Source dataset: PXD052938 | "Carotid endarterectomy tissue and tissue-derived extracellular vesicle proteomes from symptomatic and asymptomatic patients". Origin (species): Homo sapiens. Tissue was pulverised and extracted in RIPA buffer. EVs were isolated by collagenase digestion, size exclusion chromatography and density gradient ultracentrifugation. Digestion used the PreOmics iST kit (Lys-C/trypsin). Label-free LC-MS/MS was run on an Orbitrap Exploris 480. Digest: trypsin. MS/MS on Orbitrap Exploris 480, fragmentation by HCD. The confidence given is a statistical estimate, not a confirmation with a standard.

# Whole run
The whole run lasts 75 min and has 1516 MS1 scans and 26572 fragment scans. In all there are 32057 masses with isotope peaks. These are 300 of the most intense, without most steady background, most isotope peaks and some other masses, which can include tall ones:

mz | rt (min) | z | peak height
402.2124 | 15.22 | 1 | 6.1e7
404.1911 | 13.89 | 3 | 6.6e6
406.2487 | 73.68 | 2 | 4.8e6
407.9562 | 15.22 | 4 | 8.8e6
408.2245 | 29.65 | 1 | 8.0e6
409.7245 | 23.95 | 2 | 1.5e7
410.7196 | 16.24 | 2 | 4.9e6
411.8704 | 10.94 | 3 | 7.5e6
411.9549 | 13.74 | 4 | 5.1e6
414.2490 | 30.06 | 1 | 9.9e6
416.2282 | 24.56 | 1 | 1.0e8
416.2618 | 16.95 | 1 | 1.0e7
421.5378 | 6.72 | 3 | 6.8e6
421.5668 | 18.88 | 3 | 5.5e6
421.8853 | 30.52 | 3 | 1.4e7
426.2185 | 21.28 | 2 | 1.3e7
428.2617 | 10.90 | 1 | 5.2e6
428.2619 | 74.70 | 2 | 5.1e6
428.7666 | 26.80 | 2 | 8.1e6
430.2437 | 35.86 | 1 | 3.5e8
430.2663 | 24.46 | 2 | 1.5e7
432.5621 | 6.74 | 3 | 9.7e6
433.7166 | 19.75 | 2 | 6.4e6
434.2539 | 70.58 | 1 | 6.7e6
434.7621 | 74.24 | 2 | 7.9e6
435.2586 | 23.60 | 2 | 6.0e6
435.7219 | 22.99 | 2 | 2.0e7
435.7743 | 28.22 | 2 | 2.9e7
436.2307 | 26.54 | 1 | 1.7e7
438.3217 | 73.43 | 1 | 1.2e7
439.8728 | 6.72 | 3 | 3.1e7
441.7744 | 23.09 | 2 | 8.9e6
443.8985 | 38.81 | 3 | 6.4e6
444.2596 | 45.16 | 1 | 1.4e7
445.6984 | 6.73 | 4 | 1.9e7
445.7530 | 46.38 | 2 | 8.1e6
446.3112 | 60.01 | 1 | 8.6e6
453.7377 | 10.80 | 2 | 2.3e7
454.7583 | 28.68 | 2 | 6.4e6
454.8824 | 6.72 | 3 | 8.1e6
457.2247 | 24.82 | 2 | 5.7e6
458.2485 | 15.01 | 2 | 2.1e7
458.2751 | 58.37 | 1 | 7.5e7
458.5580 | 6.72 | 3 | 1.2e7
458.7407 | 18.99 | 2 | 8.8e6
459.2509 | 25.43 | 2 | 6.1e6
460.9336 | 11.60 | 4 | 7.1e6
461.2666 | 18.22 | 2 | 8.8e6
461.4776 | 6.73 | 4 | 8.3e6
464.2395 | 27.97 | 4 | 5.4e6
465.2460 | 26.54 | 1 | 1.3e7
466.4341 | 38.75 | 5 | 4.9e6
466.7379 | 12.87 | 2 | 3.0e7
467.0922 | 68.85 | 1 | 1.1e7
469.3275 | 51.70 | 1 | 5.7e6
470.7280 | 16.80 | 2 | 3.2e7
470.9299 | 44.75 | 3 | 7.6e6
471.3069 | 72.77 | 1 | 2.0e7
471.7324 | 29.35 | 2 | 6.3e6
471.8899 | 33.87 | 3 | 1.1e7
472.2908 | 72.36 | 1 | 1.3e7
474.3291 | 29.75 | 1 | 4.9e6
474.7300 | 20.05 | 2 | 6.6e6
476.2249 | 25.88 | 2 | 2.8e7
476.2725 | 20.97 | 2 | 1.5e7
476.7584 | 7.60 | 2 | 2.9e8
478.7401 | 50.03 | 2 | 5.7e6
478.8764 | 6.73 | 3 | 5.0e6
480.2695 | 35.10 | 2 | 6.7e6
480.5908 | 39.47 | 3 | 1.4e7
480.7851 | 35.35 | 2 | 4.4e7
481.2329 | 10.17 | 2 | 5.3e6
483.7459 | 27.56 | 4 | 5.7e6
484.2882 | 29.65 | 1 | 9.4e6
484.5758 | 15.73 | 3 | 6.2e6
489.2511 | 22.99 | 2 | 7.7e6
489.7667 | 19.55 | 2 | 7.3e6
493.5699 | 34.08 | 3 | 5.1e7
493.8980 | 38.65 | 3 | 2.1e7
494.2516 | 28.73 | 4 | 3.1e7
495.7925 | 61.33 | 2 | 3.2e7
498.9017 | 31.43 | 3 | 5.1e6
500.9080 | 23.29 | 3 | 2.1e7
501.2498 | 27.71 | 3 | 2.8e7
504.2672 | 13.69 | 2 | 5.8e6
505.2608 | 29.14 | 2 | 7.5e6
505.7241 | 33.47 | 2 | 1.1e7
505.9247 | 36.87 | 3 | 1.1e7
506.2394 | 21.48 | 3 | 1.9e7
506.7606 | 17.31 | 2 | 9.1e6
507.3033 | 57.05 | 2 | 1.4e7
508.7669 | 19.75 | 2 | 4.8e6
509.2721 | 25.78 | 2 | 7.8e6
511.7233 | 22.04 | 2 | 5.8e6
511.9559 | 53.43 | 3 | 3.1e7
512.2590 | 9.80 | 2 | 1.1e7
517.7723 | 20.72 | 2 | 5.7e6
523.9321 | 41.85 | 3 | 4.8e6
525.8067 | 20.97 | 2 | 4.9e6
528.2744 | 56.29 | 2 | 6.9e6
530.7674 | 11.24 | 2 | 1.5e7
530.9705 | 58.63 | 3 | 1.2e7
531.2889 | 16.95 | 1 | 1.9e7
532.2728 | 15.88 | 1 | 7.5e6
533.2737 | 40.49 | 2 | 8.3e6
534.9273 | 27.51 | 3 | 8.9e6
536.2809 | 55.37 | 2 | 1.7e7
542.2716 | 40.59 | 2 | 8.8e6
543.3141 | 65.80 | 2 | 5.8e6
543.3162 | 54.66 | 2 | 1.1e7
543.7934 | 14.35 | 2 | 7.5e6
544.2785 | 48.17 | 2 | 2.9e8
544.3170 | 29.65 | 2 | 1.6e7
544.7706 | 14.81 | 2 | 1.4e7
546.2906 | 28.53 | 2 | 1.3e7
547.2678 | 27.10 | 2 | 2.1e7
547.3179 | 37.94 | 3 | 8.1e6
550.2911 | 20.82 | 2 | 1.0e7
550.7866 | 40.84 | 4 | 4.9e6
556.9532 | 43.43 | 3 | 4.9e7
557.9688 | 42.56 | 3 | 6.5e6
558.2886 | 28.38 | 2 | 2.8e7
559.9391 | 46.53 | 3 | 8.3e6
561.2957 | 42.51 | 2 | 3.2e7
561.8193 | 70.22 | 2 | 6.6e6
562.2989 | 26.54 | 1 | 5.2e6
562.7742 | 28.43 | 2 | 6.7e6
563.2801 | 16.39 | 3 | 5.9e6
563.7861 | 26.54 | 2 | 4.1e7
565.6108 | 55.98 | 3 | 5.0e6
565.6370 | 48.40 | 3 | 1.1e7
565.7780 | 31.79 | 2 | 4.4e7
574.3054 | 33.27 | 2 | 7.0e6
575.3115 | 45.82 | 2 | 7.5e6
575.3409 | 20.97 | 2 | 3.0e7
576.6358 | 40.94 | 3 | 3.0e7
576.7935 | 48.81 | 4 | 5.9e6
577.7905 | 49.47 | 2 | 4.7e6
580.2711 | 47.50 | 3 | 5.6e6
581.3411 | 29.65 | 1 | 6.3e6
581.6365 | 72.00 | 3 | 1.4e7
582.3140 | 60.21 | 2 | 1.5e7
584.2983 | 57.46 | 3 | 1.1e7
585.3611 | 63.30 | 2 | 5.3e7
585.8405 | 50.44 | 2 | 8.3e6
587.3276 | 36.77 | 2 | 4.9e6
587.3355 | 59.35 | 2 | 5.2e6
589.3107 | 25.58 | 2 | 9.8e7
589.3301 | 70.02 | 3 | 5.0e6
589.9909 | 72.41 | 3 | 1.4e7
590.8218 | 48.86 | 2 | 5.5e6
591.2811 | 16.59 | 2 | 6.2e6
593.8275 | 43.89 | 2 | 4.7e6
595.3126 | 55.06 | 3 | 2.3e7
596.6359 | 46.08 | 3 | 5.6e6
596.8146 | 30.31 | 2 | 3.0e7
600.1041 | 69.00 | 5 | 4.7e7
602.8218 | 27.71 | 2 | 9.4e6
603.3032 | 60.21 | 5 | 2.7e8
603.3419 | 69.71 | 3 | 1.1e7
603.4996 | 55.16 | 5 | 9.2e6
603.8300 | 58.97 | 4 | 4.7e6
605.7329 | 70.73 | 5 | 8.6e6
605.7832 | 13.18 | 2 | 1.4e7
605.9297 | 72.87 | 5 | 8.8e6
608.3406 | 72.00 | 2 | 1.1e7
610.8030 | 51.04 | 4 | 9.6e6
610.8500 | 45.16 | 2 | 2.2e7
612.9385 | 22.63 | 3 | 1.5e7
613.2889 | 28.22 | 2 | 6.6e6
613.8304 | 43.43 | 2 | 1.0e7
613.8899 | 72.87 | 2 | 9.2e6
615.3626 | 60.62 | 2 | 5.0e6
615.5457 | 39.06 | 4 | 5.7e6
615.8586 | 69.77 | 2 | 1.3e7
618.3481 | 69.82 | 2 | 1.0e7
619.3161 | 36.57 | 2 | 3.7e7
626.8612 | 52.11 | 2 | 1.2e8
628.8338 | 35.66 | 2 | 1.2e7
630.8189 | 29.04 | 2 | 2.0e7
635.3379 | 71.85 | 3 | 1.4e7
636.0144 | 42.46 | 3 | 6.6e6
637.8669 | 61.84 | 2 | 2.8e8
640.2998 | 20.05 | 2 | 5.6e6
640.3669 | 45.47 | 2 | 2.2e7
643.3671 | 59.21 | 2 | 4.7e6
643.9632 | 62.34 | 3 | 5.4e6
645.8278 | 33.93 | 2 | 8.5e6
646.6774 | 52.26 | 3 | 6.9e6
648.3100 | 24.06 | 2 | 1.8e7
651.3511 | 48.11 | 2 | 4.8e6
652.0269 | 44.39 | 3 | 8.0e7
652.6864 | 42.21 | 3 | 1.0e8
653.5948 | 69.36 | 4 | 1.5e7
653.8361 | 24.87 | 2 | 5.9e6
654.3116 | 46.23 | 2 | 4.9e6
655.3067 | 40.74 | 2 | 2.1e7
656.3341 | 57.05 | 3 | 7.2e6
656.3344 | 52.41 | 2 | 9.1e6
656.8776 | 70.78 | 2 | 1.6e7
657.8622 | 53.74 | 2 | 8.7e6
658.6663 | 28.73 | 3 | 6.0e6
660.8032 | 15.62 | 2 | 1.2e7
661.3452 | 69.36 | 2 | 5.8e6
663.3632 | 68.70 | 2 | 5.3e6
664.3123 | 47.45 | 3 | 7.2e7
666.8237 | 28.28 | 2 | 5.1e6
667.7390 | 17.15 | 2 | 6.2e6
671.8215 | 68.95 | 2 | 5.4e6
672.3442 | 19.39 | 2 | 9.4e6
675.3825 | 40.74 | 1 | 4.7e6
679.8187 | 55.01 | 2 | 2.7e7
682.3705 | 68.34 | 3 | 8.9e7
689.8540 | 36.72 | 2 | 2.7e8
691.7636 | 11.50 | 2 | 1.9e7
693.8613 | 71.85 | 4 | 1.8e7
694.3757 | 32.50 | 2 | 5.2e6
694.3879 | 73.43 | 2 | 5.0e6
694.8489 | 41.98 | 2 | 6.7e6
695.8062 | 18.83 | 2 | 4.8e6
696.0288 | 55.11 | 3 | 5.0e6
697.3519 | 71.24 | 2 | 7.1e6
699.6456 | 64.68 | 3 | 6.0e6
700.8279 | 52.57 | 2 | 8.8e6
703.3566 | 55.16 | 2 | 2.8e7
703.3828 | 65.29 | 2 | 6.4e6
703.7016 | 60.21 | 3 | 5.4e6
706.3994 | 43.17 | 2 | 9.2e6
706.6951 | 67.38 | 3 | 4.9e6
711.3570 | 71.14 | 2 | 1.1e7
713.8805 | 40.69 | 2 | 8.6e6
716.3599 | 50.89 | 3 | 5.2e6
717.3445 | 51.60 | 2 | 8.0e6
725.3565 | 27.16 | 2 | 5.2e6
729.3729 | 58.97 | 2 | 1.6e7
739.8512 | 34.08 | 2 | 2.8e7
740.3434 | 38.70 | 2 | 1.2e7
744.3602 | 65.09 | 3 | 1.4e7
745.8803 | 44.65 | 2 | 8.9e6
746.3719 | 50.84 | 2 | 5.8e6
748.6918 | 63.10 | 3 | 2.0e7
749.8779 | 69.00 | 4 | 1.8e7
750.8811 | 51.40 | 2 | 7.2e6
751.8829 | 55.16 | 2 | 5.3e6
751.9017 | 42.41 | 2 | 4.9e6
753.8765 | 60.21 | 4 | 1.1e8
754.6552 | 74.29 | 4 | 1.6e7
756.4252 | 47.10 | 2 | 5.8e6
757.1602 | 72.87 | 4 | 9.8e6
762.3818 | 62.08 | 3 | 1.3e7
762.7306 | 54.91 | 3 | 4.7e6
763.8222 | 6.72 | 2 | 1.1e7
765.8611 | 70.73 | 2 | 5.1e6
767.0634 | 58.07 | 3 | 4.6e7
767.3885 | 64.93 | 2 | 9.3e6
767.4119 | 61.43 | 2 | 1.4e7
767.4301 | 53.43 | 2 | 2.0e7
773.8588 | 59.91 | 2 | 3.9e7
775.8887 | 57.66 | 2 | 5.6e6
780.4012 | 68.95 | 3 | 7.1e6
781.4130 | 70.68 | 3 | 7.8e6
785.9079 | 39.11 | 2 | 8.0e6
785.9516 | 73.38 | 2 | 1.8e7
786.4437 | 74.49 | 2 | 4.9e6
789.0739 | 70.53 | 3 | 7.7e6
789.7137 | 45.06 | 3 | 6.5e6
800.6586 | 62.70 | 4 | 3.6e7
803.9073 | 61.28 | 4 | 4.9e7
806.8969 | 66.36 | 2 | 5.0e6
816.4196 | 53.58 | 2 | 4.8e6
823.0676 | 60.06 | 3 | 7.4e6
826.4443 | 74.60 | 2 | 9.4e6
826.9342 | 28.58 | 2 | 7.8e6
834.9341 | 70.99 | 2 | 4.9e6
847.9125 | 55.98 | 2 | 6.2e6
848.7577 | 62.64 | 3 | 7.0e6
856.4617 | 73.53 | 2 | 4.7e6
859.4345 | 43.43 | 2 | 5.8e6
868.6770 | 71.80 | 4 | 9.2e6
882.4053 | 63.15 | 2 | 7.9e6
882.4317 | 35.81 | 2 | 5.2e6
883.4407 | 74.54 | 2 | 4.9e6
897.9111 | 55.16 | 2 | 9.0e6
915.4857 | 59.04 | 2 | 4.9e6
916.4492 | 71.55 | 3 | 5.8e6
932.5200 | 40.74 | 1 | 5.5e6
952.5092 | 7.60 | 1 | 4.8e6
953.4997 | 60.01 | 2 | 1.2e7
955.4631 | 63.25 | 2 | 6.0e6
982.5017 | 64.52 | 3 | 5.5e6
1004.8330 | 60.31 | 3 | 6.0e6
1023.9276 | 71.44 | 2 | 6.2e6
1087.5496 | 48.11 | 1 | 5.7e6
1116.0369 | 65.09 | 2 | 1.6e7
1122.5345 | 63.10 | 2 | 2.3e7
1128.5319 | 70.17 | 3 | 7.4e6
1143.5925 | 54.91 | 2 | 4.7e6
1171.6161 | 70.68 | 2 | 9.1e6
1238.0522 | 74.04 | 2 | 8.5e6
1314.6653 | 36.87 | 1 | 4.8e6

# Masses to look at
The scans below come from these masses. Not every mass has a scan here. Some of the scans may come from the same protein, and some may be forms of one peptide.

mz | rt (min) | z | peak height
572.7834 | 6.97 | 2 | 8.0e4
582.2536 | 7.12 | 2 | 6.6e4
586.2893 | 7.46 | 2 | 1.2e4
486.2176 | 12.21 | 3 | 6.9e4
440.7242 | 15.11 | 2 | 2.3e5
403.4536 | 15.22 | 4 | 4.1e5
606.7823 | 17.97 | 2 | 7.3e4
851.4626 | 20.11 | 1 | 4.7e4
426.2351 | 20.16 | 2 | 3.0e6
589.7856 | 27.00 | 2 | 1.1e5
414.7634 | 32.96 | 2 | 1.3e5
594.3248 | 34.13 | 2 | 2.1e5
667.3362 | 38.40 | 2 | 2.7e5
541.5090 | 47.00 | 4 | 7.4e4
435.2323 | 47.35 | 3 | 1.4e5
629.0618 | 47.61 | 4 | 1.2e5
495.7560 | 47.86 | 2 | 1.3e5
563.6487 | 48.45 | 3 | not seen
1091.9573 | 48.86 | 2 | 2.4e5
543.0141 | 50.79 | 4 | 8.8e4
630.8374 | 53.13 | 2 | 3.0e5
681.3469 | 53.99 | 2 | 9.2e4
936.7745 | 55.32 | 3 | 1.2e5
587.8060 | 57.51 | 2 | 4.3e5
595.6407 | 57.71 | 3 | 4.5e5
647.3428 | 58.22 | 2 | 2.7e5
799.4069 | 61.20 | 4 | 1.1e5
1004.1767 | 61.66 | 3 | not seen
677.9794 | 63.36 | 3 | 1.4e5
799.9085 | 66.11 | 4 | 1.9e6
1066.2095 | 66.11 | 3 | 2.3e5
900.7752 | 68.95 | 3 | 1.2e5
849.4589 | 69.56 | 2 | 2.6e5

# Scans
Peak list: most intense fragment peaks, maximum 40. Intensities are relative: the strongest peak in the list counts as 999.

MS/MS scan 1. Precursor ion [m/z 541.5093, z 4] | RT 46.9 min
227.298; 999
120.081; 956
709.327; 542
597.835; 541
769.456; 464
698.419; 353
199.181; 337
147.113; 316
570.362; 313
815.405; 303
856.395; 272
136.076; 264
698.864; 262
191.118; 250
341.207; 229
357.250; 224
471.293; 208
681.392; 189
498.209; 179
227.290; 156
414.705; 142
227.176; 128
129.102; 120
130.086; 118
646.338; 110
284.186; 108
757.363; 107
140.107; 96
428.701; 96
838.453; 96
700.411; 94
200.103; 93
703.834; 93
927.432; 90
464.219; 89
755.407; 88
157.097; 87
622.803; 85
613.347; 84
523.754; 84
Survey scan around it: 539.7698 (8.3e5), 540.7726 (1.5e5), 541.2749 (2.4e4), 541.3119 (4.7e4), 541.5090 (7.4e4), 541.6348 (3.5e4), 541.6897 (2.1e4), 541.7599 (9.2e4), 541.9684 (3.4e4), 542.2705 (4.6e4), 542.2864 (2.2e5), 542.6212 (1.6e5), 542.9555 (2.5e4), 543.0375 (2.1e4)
ID: AFTHTAQYDEAISDYFRK
Assignment confidence: 60%
Could also be: another sequence or form - 40%
Peaks accounted for:
147.113	y(1)
613.347	y(4)
815.405	y(6)
703.834	y(11)(2+)
523.754	y(17)(4+)
757.363	b(7)
129.102	y(1)-H2O
130.086	y(1)-NH3
709.327	b(13)-H2O(2+)
191.118	a(2)
120.081	Imm-F
136.076	Imm-Y
Probably co-isolated: GQHLSDAFAQVNPLK (3+, m/z 542.29): y(3) 357.250, y(4) 471.293, y(5) 570.362, y(6) 698.419, y(7) 769.456, b(8) 856.395, b(9) 927.432

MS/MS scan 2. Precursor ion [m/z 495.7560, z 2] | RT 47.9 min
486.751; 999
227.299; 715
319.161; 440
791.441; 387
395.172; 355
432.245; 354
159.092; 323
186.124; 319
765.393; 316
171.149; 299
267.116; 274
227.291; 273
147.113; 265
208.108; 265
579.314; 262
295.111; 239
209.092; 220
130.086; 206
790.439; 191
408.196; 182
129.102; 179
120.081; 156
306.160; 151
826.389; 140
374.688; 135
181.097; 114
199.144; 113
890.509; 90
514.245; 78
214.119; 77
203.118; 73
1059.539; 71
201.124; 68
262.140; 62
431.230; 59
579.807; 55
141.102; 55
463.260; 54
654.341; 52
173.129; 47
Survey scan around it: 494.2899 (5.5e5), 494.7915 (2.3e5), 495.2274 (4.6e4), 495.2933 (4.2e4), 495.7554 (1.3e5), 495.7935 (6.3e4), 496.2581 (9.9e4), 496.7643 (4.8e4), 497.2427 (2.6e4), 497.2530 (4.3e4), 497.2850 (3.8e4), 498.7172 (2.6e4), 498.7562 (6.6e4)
ID: QPWFLGDK
Assignment confidence: 99%
Could also be: nothing close
Peaks accounted for:
147.113	y(1)
262.140	y(2)
319.161	y(3)
432.245	y(4)
579.314	y(5)
765.393	y(6)
129.102	y(1)-H2O
130.086	y(1)-NH3
374.688	y(6)-NH3(2+)
208.108	b(2)-H2O
209.092	b(2)-NH3
395.172	b(3)-NH3
654.341	b(5)-H2O
826.389	b(7)-H2O
486.751	p-H2O(2+)
120.081	Imm-F
159.092	Imm-W

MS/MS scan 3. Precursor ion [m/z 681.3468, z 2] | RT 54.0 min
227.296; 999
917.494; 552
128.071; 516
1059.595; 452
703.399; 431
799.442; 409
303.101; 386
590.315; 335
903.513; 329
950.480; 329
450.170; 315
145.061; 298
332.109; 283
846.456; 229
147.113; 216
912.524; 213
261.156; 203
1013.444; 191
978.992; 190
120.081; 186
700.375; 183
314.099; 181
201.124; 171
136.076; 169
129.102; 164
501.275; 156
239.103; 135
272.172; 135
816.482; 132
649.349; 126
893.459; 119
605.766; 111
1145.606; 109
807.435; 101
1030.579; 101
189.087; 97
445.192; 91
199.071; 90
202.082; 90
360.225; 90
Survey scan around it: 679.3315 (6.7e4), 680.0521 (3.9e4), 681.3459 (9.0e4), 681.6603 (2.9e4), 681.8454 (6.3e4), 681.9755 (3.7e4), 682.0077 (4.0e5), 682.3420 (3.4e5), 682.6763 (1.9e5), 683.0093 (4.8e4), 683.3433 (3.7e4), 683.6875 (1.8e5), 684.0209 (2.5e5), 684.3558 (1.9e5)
ID: DTDIASLQEELK
Assignment confidence: 90%
Could also be: nothing close
Peaks accounted for:
147.113	y(1)
846.456	y(7)
917.494	y(8)
1030.579	y(9)
1145.606	y(10)
332.109	b(3)
445.192	b(4)
129.102	y(1)-H2O
199.071	b(2)-H2O
314.099	b(3)-H2O
189.087	a(2)
Probably co-isolated: SGGGGDIHQGFQSLLTEVNK (3+, m/z 682.01): b(2) 145.061, b(3) 202.082, y(2) 261.156, y(3) 360.225, y(5) 590.315, y(6) 703.399, y(7) 816.482, y(8) 903.513, b(11) 1013.444

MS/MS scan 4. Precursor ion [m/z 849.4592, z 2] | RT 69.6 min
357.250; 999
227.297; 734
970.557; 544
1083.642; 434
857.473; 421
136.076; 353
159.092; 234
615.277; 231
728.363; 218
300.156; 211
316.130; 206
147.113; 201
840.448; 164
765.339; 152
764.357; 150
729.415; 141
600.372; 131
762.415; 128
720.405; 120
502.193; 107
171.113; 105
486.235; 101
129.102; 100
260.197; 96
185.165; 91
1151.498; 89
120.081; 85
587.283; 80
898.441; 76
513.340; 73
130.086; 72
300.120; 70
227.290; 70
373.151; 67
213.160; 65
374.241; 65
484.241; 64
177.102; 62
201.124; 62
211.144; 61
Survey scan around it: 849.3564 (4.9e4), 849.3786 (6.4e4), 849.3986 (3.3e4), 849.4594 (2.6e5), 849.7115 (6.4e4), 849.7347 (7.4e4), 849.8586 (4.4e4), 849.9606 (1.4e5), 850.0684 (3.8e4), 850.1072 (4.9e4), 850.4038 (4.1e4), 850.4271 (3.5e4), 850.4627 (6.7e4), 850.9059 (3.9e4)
ID: not identified

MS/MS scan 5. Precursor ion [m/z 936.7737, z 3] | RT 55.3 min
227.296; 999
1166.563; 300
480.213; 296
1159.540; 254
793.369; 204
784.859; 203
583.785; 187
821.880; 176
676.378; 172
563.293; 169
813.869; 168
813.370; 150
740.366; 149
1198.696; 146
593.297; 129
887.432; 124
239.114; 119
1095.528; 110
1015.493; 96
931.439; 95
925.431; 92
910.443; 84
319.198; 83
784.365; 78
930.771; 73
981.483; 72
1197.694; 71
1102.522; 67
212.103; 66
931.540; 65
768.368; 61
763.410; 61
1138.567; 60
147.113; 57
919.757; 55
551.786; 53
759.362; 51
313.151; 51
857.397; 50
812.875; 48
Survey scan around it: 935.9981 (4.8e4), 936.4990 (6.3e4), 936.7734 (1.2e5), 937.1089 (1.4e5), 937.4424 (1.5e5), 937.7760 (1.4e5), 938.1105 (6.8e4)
ID: no reliable match

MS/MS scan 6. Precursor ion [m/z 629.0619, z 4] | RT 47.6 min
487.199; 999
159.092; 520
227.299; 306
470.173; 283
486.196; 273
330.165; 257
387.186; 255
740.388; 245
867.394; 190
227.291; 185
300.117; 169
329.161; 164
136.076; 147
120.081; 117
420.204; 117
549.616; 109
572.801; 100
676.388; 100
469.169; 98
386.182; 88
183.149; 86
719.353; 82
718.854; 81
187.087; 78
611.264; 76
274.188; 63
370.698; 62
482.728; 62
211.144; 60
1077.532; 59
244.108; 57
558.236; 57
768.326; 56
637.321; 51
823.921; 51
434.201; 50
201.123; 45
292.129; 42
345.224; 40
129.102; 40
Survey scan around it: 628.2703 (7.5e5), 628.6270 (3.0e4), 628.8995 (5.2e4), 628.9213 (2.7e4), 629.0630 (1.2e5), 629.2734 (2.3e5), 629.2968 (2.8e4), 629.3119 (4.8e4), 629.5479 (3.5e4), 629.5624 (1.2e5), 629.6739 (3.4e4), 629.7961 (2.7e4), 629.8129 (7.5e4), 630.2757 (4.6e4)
ID: SGDGVTHNVPIYEGYALPHAIM(ox)R
Assignment confidence: 80%
Could also be: SGDGVTHNVPIYEGYALP(ox)HAIMR - 10%; another sequence or form - 10%
Too few site-determining ions to place the modification firmly.
Fragments explained for the leading candidate:
740.388	y(6)
370.698	y(6)(2+)
572.801	y(10)(2+)
637.321	y(11)(2+)
718.854	y(12)(2+)
823.921	y(14)(2+)
549.616	y(14)(3+)
768.326	b(8)
867.394	b(9)
434.201	b(9)(2+)
482.728	b(10)(2+)
1077.532	b(11)
676.388	y(6)-CH4SO
292.129	GYA internal
136.076	Imm-Y
719.353	y(12)(2+)+i

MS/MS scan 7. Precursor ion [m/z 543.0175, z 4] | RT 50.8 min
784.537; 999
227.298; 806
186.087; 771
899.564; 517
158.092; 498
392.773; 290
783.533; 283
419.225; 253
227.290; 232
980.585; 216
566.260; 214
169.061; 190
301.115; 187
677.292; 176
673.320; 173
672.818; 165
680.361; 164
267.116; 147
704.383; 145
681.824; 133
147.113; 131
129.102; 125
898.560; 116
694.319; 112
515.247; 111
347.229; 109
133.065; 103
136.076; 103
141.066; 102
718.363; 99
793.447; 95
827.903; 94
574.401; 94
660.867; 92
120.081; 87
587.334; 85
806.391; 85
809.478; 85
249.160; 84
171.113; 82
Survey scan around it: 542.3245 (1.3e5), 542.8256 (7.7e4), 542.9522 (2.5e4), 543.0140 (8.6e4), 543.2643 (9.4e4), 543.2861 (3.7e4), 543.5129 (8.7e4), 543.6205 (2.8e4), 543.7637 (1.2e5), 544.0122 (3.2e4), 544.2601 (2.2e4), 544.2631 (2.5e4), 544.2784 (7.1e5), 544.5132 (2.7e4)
ID: QTDKPFDQTTISLQM(ox)GTNK
Assignment confidence: 90%
Could also be: nothing close
Peaks accounted for:
147.113	y(1)
419.225	y(4)
566.260	y(5)
694.319	y(6)
681.824	b(12)(2+)
129.102	y(1)-H2O
677.292	y(6)-NH3
673.320	b(12)-NH3(2+)
120.081	Imm-F

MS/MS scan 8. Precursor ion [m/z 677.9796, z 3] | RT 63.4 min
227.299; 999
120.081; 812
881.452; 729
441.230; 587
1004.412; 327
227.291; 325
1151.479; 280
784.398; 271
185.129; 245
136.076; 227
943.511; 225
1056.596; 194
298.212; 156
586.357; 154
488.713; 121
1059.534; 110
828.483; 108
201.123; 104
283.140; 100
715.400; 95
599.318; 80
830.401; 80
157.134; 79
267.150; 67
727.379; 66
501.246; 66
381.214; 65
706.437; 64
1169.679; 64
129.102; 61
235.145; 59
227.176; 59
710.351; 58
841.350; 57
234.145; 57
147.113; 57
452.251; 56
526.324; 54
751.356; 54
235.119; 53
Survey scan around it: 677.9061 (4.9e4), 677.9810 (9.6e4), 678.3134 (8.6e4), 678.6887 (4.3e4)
ID: AGEDPHSFYFPGQFAFSK
Assignment confidence: 99%
Could also be: nothing close
Peaks accounted for:
147.113	y(1)
234.145	y(2)
381.214	y(3)
452.251	y(4)
599.318	y(5)
727.379	y(6)
784.398	y(7)
881.452	y(8)
441.230	y(8)(2+)
830.401	y(14)(2+)
841.350	b(8)
1004.412	b(9)
1151.479	b(10)
129.102	y(1)-H2O
710.351	y(6)-NH3
235.119	PH internal
283.140	PGQ internal
501.246	PGQFA internal
120.081	Imm-F
136.076	Imm-Y

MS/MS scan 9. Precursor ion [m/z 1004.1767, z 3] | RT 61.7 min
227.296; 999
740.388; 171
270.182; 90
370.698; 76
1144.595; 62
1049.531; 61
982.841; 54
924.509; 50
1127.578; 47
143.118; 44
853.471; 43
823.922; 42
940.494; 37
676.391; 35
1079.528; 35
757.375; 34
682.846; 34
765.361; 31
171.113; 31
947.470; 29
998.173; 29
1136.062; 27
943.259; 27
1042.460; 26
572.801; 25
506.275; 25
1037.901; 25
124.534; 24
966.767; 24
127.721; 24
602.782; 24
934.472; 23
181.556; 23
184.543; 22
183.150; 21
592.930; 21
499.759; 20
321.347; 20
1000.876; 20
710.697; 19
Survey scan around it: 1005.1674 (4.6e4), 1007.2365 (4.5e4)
ID: GIVLDSGDGVTHNVPIYEGYALPHAIM(ox)R
Assignment confidence: 90%
Could also be: nothing close
Peaks accounted for:
506.275	y(4)
740.388	y(6)
370.698	y(6)(2+)
853.471	y(7)
924.509	y(8)
1144.595	y(10)
572.801	y(10)(2+)
823.922	y(14)(2+)
1049.531	y(18)(2+)
1127.578	y(20)(2+)
947.470	y(26)(3+)
171.113	b(2)
270.182	b(3)
757.375	b(8)
682.846	b(14)(2+)
1079.528	b(21)(2+)
1136.062	b(22)(2+)
676.391	y(6)-CH4SO
143.118	a(2)
982.841	p-CH4SO(3+)
998.173	p-H2O(3+)

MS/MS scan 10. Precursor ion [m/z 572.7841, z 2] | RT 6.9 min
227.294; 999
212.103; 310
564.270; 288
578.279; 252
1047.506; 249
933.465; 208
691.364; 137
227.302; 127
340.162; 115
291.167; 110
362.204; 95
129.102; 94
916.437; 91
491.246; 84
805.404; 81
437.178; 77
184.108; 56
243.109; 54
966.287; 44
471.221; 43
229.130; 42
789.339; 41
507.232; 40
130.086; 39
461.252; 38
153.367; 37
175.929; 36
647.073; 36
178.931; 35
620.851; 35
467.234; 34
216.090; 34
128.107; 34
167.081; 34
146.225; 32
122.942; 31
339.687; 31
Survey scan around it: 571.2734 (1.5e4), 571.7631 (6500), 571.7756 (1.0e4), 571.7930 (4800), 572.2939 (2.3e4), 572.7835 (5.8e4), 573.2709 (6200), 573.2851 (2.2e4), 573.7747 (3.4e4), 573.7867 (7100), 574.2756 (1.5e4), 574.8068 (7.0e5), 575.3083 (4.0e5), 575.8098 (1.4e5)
ID: PNQNLSEASGK
Assignment confidence: 99%
Could also be: nothing close
Peaks accounted for:
291.167	y(3)
362.204	y(4)
491.246	y(5)
578.279	y(6)
691.364	y(7)
805.404	y(8)
933.465	y(9)
467.234	y(9)(2+)
1047.506	y(10)
212.103	b(2)
340.162	b(3)
129.102	y(1)-H2O
130.086	y(1)-NH3
916.437	y(9)-NH3
437.178	b(4)-NH3
184.108	a(2)
564.270	p-NH3(2+)
243.109	NQ internal

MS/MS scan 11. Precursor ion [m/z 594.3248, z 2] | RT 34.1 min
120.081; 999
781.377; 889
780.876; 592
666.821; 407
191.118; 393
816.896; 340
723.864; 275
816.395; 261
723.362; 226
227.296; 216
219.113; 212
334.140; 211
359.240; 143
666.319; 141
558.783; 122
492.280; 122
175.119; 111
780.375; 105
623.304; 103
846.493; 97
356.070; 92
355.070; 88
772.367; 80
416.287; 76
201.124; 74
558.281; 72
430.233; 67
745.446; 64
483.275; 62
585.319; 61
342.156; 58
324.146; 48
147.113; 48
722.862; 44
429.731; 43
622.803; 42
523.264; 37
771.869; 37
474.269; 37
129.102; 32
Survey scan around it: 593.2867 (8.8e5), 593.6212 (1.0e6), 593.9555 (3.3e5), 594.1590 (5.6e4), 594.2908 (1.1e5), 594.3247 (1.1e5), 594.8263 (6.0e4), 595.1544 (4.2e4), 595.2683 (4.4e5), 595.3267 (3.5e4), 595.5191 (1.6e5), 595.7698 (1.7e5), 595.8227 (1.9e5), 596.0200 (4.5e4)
ID: GFHTTIDIGVK
Assignment confidence: 99%
Could also be: nothing close
Peaks accounted for:
147.113	y(1)
416.287	y(4)
745.446	y(7)
846.493	y(8)
492.280	y(9)(2+)
342.156	b(3)
772.367	b(7)
129.102	y(1)-H2O
483.275	y(9)-H2O(2+)
324.146	b(3)-H2O
585.319	p-H2O(2+)
120.081	Imm-F

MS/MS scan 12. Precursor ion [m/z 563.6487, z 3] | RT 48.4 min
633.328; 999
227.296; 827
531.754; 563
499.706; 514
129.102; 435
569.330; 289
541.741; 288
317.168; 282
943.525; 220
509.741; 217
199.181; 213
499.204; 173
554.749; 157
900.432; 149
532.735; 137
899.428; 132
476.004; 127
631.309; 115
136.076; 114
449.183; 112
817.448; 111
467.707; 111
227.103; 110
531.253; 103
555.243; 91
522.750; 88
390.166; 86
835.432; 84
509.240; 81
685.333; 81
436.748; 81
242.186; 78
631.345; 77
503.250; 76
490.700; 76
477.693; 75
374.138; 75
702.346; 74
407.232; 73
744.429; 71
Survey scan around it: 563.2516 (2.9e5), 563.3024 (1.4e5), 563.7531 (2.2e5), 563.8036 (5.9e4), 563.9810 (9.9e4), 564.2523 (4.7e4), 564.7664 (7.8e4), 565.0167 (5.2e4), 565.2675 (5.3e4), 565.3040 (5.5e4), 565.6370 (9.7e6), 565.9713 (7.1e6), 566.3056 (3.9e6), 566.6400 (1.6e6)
ID: LKPEYLQALPEM(ox)LK
Assignment confidence: 99%
Could also be: nothing close
Peaks accounted for:
407.232	y(3)
633.328	y(5)
317.168	y(5)(2+)
817.448	y(7)
242.186	b(2)
631.345	b(5)
744.429	b(6)
436.748	b(7)(2+)
943.525	b(8)
129.102	y(1)-H2O
569.330	y(5)-CH4SO
374.138	PEM(ox) internal
390.166	PEY internal
503.250	PEYL internal
631.309	PEYLQ internal
702.346	PEYLQA internal
136.076	Imm-Y

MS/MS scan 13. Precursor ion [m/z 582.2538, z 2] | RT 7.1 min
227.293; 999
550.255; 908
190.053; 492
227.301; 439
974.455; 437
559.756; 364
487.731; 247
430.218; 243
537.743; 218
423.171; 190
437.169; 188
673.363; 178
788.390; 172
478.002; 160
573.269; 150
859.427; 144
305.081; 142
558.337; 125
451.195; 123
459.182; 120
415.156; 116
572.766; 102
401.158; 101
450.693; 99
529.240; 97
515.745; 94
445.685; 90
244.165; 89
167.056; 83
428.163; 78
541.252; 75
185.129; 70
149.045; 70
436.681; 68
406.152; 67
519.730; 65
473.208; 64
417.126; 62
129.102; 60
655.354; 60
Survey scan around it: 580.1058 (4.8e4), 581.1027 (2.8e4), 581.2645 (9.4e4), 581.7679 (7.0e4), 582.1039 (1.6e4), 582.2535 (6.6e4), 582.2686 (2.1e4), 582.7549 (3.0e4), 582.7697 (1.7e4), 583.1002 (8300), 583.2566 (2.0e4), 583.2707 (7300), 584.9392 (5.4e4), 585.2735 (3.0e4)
ID: (ac)-M(ox)DADDSRAPK
Assignment confidence: 99%
Could also be: nothing close
Peaks accounted for:
244.165	y(2)
558.337	y(5)
673.363	y(6)
788.390	y(7)
859.427	y(8)
430.218	y(8)(2+)
974.455	y(9)
487.731	y(9)(2+)
190.053	b(1)
305.081	b(2)
129.102	y(1)-H2O
655.354	y(6)-H2O
550.255	p-CH4SO(2+)
417.126	DADD internal

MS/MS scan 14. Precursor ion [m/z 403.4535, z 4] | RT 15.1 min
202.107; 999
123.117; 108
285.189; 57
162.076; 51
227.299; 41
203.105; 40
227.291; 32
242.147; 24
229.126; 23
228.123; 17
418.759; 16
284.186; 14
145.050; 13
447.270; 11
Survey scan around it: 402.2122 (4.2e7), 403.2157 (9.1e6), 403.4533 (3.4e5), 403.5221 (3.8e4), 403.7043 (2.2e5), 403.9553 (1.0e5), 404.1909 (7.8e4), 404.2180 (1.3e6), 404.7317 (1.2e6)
ID: QE(-h2o)YDEAGPSIVHRK
Assignment confidence: 15%
Could also be: QEYDE(-h2o)AGPSIVHRK - 15%; QEYD(-h2o)EAGPSIVHRK - 10%; another sequence or form - 60%
Too few site-determining ions to place the modification firmly.
Fragments explained for the leading candidate:
418.759	y(7)(2+)
447.270	y(8)(2+)

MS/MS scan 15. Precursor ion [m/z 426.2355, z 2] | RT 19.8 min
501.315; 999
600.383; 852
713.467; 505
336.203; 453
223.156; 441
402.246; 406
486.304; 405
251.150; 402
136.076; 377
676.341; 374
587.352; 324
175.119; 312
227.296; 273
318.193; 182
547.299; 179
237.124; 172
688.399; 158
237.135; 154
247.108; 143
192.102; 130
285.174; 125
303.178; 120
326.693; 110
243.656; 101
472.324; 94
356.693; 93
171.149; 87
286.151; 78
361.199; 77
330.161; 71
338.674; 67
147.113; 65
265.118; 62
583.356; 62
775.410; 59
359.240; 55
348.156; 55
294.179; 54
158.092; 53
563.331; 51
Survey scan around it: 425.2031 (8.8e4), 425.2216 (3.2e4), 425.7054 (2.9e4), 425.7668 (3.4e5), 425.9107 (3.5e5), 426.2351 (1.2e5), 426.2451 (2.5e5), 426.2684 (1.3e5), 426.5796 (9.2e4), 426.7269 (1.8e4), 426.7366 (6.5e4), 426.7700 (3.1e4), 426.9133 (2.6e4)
ID: YTTPLTR
Assignment confidence: 99%
Could also be: nothing close
Peaks accounted for:
175.119	y(1)
486.304	y(4)
243.656	y(4)(2+)
587.352	y(5)
294.179	y(5)(2+)
688.399	y(6)
265.118	b(2)
158.092	y(1)-NH3
285.174	y(5)-H2O(2+)
247.108	b(2)-H2O
348.156	b(3)-H2O
237.124	a(2)
136.076	Imm-Y
Probably co-isolated: HVVPNEVVVQR (3+, m/z 425.91): b(2) 237.135, y(2) 303.178, b(3) 336.203, y(3) 402.246, y(4) 501.315, b(5) 547.299, y(5) 600.383, b(6) 676.341, b(7) 775.410

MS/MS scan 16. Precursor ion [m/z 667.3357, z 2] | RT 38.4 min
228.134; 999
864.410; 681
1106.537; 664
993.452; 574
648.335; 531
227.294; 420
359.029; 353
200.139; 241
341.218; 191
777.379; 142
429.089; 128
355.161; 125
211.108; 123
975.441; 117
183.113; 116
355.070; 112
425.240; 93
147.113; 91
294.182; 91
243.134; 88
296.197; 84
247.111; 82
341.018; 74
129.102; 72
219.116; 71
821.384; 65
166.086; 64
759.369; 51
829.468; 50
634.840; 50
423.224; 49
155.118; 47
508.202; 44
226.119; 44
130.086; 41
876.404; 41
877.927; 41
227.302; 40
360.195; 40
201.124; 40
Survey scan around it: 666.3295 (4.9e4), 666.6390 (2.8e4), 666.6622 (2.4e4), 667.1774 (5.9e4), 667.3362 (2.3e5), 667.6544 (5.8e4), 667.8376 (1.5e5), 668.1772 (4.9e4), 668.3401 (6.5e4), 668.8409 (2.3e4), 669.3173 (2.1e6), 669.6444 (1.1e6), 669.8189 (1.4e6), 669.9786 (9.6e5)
ID: INLESEPQEFK
Assignment confidence: 99%
Could also be: nothing close
Peaks accounted for:
147.113	y(1)
294.182	y(2)
423.224	y(3)
648.335	y(5)
777.379	y(6)
864.410	y(7)
993.452	y(8)
1106.537	y(9)
228.134	b(2)
341.218	b(3)
129.102	y(1)-H2O
130.086	y(1)-NH3
759.369	y(6)-H2O
975.441	y(8)-H2O
211.108	b(2)-NH3
200.139	a(2)
226.119	PQ internal
243.134	LE internal
355.161	EPQ internal

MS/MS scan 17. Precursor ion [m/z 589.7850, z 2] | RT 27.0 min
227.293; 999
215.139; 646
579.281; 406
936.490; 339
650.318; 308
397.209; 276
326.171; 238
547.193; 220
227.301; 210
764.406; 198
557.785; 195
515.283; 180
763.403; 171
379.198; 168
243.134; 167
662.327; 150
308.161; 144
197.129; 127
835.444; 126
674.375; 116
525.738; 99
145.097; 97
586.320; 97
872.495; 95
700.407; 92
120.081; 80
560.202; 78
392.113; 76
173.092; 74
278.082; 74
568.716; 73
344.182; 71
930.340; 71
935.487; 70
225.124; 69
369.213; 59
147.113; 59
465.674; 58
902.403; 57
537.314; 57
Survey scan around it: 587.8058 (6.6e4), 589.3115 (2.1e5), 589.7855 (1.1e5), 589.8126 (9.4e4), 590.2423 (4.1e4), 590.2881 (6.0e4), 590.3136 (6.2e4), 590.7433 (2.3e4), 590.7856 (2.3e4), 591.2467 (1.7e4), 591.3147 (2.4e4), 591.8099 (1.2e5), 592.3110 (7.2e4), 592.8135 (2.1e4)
ID: DM(ox)EIHAYRK
Assignment confidence: 70%
Could also be: another sequence or form - 30%
Peaks accounted for:
147.113	y(1)
537.314	y(4)
674.375	y(5)
392.113	b(3)
557.785	p-CH4SO(2+)

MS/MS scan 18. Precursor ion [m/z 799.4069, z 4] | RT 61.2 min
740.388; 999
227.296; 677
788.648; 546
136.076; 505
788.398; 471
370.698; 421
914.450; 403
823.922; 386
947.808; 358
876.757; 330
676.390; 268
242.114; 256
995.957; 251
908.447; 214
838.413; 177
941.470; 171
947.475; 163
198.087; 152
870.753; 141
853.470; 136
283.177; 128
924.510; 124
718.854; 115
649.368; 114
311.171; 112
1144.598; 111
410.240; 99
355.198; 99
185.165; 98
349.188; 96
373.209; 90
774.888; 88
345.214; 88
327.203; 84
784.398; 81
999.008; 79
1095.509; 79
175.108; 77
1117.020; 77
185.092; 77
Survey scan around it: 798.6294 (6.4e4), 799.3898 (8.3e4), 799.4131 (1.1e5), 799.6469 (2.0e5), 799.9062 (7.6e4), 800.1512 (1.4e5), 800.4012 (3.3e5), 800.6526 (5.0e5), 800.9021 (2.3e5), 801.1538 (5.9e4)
ID: TTGIVLD(-h2o)SGDGVTHNVPIYEGYALPHAIM(ox)R
Assignment confidence: 10%
Could also be: TTGIVLDSGD(-h2o)GVTHNVPIYEGYALPHAIM(ox)R - 10%; TTGIVLDS(-h2o)GDGVTHNVPIYEGYALPHAIM(ox)R - 5%; TTGIVLDSGDGVT(-h2o)HNVPIYEGYALPHAIM(ox)R - 5%; another sequence or form - 70%
Too few site-determining ions to place the modification firmly.
Fragments explained for the leading candidate:
740.388	y(6)
370.698	y(6)(2+)
853.470	y(7)
924.510	y(8)
1144.598	y(10)
718.854	y(12)(2+)
823.922	y(14)(2+)
999.008	y(17)(2+)
838.413	y(23)(3+)
870.753	y(24)(3+)
908.447	y(25)(3+)
373.209	b(4)
774.888	b(16)(2+)
676.390	y(6)-CH4SO
185.092	b(2)-H2O
242.114	b(3)-H2O
355.198	b(4)-H2O
175.108	a(2)
345.214	a(4)
311.171	NVP internal
136.076	Imm-Y

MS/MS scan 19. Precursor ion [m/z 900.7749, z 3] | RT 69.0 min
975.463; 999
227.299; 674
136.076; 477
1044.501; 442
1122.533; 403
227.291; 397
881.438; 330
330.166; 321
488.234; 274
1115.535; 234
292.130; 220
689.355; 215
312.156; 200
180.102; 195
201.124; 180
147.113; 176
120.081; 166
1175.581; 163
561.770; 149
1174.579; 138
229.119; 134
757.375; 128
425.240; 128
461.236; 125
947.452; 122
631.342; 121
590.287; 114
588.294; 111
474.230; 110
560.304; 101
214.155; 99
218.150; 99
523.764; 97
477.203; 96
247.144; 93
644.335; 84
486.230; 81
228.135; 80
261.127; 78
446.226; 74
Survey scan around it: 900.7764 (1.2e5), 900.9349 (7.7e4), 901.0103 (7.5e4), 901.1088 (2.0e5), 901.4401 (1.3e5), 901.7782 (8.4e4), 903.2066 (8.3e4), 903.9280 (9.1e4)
ID: LM(ox)SELVSNGVQIYQFPTDDDTIAK
Assignment confidence: 90%
Could also be: nothing close
Peaks accounted for:
147.113	y(1)
218.150	y(2)
975.463	y(9)
488.234	y(9)(2+)
1122.533	y(10)
561.770	y(10)(2+)
261.127	b(2)
477.203	b(4)
590.287	b(5)
689.355	b(6)
947.452	b(9)
1174.579	b(11)
201.124	y(2)-NH3
228.135	VQ internal
292.130	YQ internal
312.156	SEL-H2O internal
330.166	SEL internal
120.081	Imm-F
136.076	Imm-Y
1175.581	b(11)+i

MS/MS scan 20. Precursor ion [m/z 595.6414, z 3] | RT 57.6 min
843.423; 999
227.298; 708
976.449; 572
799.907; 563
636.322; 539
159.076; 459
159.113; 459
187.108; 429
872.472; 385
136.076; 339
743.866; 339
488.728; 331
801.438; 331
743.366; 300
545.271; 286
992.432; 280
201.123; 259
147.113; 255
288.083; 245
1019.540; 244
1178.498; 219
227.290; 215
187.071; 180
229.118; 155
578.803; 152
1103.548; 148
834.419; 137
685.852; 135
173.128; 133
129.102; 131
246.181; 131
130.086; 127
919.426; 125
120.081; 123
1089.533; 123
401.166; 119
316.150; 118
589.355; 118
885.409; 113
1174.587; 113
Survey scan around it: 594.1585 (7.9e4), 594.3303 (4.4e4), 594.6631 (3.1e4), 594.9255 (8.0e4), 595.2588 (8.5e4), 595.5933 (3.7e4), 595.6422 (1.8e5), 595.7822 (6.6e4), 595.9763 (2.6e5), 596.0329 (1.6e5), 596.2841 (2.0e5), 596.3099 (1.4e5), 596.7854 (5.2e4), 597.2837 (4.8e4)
ID: VSLDVN(deam)HFAPDELTVK
Assignment confidence: 98%
Could also be: nothing close
Peaks accounted for:
147.113	y(1)
246.181	y(2)
589.355	y(5)
801.438	y(7)
872.472	y(8)
1019.540	y(9)
578.803	y(10)(2+)
636.322	y(11)(2+)
685.852	y(12)(2+)
743.366	y(13)(2+)
799.907	y(14)(2+)
843.423	y(15)(2+)
187.108	b(2)
129.102	y(1)-H2O
130.086	y(1)-NH3
834.419	y(15)-H2O(2+)
159.113	a(2)
173.128	SL-CO internal
201.123	SL internal
229.118	LD internal
316.150	SLD internal
120.081	Imm-F
743.866	y(13)(2+)+i

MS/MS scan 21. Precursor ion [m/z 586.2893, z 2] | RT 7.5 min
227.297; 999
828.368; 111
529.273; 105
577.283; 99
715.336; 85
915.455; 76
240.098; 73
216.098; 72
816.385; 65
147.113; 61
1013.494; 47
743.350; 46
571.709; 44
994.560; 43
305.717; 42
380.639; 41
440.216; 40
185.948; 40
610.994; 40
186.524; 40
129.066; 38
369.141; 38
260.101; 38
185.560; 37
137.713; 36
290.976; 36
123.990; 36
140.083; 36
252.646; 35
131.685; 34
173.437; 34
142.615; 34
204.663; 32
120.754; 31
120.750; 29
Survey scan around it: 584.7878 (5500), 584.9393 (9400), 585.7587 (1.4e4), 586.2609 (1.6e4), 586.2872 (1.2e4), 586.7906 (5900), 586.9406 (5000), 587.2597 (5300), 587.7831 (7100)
ID: QQVTGEPQER
Assignment confidence: 90%
Could also be: nothing close
Peaks accounted for:
529.273	y(4)
715.336	y(6)
816.385	y(7)
915.455	y(8)
240.098	b(2)-NH3
440.216	b(4)-NH3
577.283	p-H2O(2+)

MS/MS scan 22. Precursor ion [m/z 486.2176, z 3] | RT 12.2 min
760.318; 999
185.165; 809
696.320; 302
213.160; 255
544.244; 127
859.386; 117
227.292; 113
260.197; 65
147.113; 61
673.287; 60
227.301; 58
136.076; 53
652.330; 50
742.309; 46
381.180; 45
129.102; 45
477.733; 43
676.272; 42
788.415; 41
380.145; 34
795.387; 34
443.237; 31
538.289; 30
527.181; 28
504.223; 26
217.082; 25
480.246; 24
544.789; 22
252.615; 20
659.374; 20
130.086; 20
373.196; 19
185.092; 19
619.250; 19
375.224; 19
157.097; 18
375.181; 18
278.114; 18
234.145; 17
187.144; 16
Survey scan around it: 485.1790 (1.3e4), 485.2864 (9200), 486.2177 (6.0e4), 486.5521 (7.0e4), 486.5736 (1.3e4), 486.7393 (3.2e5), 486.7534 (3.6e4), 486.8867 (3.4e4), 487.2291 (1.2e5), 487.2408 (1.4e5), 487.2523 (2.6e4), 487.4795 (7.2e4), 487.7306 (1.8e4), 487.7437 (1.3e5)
ID: M(ox)RAEDGENYDIK
Assignment confidence: 90%
Could also be: nothing close
Peaks accounted for:
147.113	y(1)
260.197	y(2)
375.224	y(3)
538.289	y(4)
652.330	y(5)
375.181	b(3)
504.223	b(4)
252.615	b(4)(2+)
619.250	b(5)
676.272	b(6)
129.102	y(1)-H2O
130.086	y(1)-NH3
136.076	Imm-Y
Probably co-isolated: LVSEYM(ox)SK (2+, m/z 486.74): b(2) 213.160, y(2) 234.145, y(3) 381.180, y(4) 544.244, y(5) 673.287, y(6) 760.318, y(7) 859.386

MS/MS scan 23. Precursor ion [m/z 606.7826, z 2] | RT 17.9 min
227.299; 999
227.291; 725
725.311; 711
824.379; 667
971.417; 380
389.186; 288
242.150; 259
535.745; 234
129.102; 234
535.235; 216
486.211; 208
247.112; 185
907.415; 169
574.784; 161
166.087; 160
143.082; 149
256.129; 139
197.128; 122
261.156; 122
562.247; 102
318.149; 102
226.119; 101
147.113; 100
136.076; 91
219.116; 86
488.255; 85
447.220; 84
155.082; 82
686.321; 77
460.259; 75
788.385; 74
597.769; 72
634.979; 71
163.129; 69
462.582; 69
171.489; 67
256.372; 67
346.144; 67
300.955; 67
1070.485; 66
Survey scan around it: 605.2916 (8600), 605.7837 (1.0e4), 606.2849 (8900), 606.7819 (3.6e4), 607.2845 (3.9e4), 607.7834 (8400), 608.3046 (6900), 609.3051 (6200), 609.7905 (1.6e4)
ID: AAVM(ox)VYDDANK
Assignment confidence: 99%
Could also be: nothing close
Peaks accounted for:
147.113	y(1)
261.156	y(2)
447.220	y(4)
562.247	y(5)
725.311	y(6)
824.379	y(7)
971.417	y(8)
486.211	y(8)(2+)
1070.485	y(9)
535.745	y(9)(2+)
143.082	b(2)
242.150	b(3)
389.186	b(4)
488.255	b(5)
129.102	y(1)-H2O
907.415	y(8)-CH4SO
460.259	a(5)
574.784	p-CH4SO(2+)
219.116	VM(ox)-CO internal
247.112	VM(ox) internal
318.149	AVM(ox) internal
136.076	Imm-Y

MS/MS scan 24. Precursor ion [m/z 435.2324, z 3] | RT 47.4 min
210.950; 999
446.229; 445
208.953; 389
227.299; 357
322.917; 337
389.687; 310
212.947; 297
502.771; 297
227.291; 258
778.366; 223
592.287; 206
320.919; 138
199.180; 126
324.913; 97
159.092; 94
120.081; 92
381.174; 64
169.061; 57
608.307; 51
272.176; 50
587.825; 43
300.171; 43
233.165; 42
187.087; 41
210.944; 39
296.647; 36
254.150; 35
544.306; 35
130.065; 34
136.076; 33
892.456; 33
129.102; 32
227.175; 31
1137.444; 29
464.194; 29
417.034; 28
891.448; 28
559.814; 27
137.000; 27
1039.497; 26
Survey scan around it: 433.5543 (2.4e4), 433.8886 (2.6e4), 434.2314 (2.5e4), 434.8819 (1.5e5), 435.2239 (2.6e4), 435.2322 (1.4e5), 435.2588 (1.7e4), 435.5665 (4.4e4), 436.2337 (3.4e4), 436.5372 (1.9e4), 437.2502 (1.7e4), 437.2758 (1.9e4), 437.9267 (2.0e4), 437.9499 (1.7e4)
ID: EGLLLWC(cam)Q(deam)RK
Assignment confidence: 99%
Could also be: nothing close
Peaks accounted for:
592.287	y(4)
296.647	y(4)(2+)
778.366	y(5)
389.687	y(5)(2+)
891.448	y(6)
446.229	y(6)(2+)
502.771	y(7)(2+)
587.825	y(9)(2+)
129.102	y(1)-H2O
381.174	y(5)-NH3(2+)
169.061	b(2)-H2O
159.092	Imm-W

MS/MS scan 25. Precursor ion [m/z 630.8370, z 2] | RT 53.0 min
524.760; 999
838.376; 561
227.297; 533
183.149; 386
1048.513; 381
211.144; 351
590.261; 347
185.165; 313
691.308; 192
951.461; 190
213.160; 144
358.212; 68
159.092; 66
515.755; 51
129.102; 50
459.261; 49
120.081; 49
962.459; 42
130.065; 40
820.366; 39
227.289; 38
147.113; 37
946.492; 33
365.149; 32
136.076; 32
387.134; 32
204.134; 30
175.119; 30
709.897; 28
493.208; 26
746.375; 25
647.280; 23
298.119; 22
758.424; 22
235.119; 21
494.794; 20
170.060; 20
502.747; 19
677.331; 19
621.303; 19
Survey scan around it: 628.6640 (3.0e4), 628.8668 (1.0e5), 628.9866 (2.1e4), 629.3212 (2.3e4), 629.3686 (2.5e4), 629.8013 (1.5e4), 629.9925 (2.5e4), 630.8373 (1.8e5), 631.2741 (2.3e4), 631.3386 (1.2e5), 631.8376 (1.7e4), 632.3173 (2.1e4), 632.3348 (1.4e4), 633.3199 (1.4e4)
ID: VIPLFTPQ(deam)C(cam)GK
Assignment confidence: 95%
Could also be: nothing close
Peaks accounted for:
147.113	y(1)
204.134	y(2)
493.208	y(4)
590.261	y(5)
691.308	y(6)
838.376	y(7)
951.461	y(8)
1048.513	y(9)
524.760	y(9)(2+)
213.160	b(2)
129.102	y(1)-H2O
820.366	y(7)-H2O
515.755	y(9)-H2O(2+)
185.165	a(2)
183.149	IP-CO internal
211.144	IP internal
358.212	PLF internal
387.134	PQ(deam)C(cam) internal
459.261	PLFT internal
120.081	Imm-F

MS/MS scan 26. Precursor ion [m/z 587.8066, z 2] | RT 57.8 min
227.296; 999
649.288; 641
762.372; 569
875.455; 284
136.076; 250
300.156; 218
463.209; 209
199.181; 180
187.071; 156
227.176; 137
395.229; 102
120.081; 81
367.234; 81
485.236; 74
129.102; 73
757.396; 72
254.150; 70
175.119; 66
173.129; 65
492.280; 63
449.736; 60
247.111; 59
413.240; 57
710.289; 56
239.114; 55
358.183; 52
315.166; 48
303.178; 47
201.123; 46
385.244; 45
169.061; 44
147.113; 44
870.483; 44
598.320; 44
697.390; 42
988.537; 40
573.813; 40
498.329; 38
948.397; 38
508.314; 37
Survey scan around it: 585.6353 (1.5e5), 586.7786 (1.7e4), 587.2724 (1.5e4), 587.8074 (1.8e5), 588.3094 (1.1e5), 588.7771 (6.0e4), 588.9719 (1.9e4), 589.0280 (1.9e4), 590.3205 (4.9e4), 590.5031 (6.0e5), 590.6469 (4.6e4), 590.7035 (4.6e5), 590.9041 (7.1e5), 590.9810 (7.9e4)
Against scan 24, the neutral mass is about 129.08 Da lighter. Moved by the same mass: that scan's y(4) to 463.209 (y(3) here), y(5) to 649.288 (y(4) here), y(6) to 762.372 (y(5) here).
ID: EGLLLWC(cam)QR
Assignment confidence: 99%
Could also be: nothing close
Peaks accounted for:
175.119	y(1)
303.178	y(2)
463.209	y(3)
649.288	y(4)
762.372	y(5)
875.455	y(6)
988.537	y(7)
187.071	b(2)
300.156	b(3)
413.240	b(4)
169.061	b(2)-H2O
395.229	b(4)-H2O
508.314	b(5)-H2O
385.244	a(4)
199.181	LL-CO internal
227.176	LL internal

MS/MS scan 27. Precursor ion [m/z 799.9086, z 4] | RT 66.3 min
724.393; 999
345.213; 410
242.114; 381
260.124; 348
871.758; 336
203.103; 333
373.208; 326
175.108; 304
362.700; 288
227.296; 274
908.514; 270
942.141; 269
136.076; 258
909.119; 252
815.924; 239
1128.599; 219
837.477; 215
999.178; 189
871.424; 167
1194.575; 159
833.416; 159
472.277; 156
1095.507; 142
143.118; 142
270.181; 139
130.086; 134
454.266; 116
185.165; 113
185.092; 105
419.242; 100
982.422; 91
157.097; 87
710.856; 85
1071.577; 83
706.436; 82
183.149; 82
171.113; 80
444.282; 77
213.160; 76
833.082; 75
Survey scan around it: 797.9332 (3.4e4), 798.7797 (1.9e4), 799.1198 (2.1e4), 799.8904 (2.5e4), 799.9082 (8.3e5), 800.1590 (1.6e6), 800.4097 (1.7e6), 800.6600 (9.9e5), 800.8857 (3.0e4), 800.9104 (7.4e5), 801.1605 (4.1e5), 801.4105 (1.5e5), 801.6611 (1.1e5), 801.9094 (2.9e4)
ID: TTGIVLDSGDGVTHNVPIYEGYALPHAIMR
Assignment confidence: 90%
Could also be: nothing close
Peaks accounted for:
419.242	y(3)
724.393	y(6)
362.700	y(6)(2+)
837.477	y(7)
908.514	y(8)
1071.577	y(9)
1128.599	y(10)
710.856	y(12)(2+)
815.924	y(14)(2+)
833.082	y(23)(3+)
871.424	y(24)(3+)
909.119	y(25)(3+)
942.141	y(26)(3+)
203.103	b(2)
260.124	b(3)
373.208	b(4)
472.277	b(5)
185.092	b(2)-H2O
242.114	b(3)-H2O
454.266	b(5)-H2O
175.108	a(2)
345.213	a(4)
444.282	a(5)
143.118	GI-CO internal
157.097	GV internal
171.113	GI internal
185.165	IV-CO internal
213.160	IV internal
270.181	GIV internal
136.076	Imm-Y
833.416	y(23)(3+)+i
871.758	y(24)(3+)+i

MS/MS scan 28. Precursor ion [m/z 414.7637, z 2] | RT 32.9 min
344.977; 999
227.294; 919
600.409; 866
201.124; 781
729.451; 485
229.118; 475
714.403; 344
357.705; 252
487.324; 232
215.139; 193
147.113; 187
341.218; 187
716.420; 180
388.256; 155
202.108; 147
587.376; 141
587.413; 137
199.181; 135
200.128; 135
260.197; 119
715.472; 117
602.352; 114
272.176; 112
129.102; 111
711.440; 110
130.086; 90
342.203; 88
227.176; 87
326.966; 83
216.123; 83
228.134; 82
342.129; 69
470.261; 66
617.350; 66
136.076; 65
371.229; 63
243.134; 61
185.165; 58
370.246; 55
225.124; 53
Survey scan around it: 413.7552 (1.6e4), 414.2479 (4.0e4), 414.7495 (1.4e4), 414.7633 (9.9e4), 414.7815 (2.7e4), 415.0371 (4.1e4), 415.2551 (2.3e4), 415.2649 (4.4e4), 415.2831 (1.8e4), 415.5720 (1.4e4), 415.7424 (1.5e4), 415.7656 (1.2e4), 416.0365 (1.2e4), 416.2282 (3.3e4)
ID: VELVQLK
Assignment confidence: 99%
Could also be: nothing close
Peaks accounted for:
147.113	y(1)
260.197	y(2)
388.256	y(3)
487.324	y(4)
600.409	y(5)
729.451	y(6)
229.118	b(2)
342.203	b(3)
129.102	y(1)-H2O
130.086	y(1)-NH3
370.246	y(3)-H2O
371.229	y(3)-NH3
711.440	y(6)-H2O
201.124	a(2)
215.139	EL-CO internal
225.124	EL-H2O internal
228.134	VQ internal
243.134	EL internal
341.218	LVQ internal
470.261	ELVQ internal

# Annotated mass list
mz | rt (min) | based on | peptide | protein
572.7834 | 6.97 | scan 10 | PNQNLSEASGK | SYNPO
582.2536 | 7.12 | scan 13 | (ac)-M(ox)DADDSRAPK | PFKP
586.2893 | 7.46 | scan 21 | QQVTGEPQER | AHSP
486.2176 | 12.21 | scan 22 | M(ox)RAEDGENYDIK | TBCA
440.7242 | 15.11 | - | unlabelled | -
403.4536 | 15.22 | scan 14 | QE(-h2o)YDEAGPSIVHRK (only a guess) | ACTA2 (or a close relative), if the peptide is right
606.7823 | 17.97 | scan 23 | AAVM(ox)VYDDANK | ENAH
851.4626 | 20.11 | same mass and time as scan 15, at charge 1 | YTTPLTR | AOC3
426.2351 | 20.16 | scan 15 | YTTPLTR | AOC3
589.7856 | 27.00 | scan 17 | DM(ox)EIHAYRK (uncertain) | LMNA, if the peptide is right
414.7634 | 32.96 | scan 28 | VELVQLK | PRKG1
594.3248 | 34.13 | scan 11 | GFHTTIDIGVK | CNN3
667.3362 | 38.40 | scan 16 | INLESEPQEFK | PDLIM3 (or a close relative)
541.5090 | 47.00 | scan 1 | AFTHTAQYDEAISDYFRK (uncertain) | ATIC, if the peptide is right
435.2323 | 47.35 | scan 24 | EGLLLWC(cam)Q(deam)RK | ACTN4 (or a close relative)
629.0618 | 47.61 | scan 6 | SGDGVTHNVPIYEGYALPHAIM(ox)R (site uncertain) | ACTA2 (or a close relative)
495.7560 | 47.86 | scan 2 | QPWFLGDK | GSTM2
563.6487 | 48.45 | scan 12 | LKPEYLQALPEM(ox)LK | GSTM2
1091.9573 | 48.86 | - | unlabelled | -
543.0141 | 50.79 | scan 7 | QTDKPFDQTTISLQM(ox)GTNK | CNN3
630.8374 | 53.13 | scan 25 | VIPLFTPQ(deam)C(cam)GK | ADH1B (or a close relative)
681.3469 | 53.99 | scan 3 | DTDIASLQEELK | SLMAP
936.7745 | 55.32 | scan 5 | unlabelled | -
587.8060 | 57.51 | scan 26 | EGLLLWC(cam)QR | ACTN4 (or a close relative)
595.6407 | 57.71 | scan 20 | VSLDVN(deam)HFAPDELTVK | HSPB1
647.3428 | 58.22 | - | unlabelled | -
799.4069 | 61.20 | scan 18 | TTGIVLD(-h2o)SGDGVTHNVPIYEGYALPHAIM(ox)R (only a guess) | ACTA2 (or a close relative), if the peptide is right
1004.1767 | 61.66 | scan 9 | GIVLDSGDGVTHNVPIYEGYALPHAIM(ox)R | ACTA2 (or a close relative)
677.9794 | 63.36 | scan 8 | AGEDPHSFYFPGQFAFSK | RARRES2
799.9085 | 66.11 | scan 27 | TTGIVLDSGDGVTHNVPIYEGYALPHAIMR | ACTA2 (or a close relative)
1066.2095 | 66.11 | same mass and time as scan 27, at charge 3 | TTGIVLDSGDGVTHNVPIYEGYALPHAIMR | ACTA2 (or a close relative)
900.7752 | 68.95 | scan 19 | LM(ox)SELVSNGVQIYQFPTDDDTIAK | SEPTIN10
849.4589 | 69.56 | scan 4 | unlabelled | -

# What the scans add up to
- Scans 2 and 12: 2 peptides of Glutathione S-transferase Mu 2 (GSTM2, P28161). These scans cover residues 123-136 and 145-152 of its 218 residues.
- Scans 6, 9 and 27: 3 peptides of Actin, aortic smooth muscle (ACTA2, P62736). These scans cover residues 150-179 of its 377 residues. Each could also come from a close relative. Scans 14 and 18 may belong here too.
- Scans 7 and 11: 2 peptides of Calponin-3 (CNN3, Q15417). These scans cover residues 133-143 and 194-212 of its 329 residues.
- Scans 24 and 26: 2 peptides of Alpha-actinin-4 (ACTN4, O43707). These scans cover residues 167-176 of its 911 residues. Each could also come from a close relative.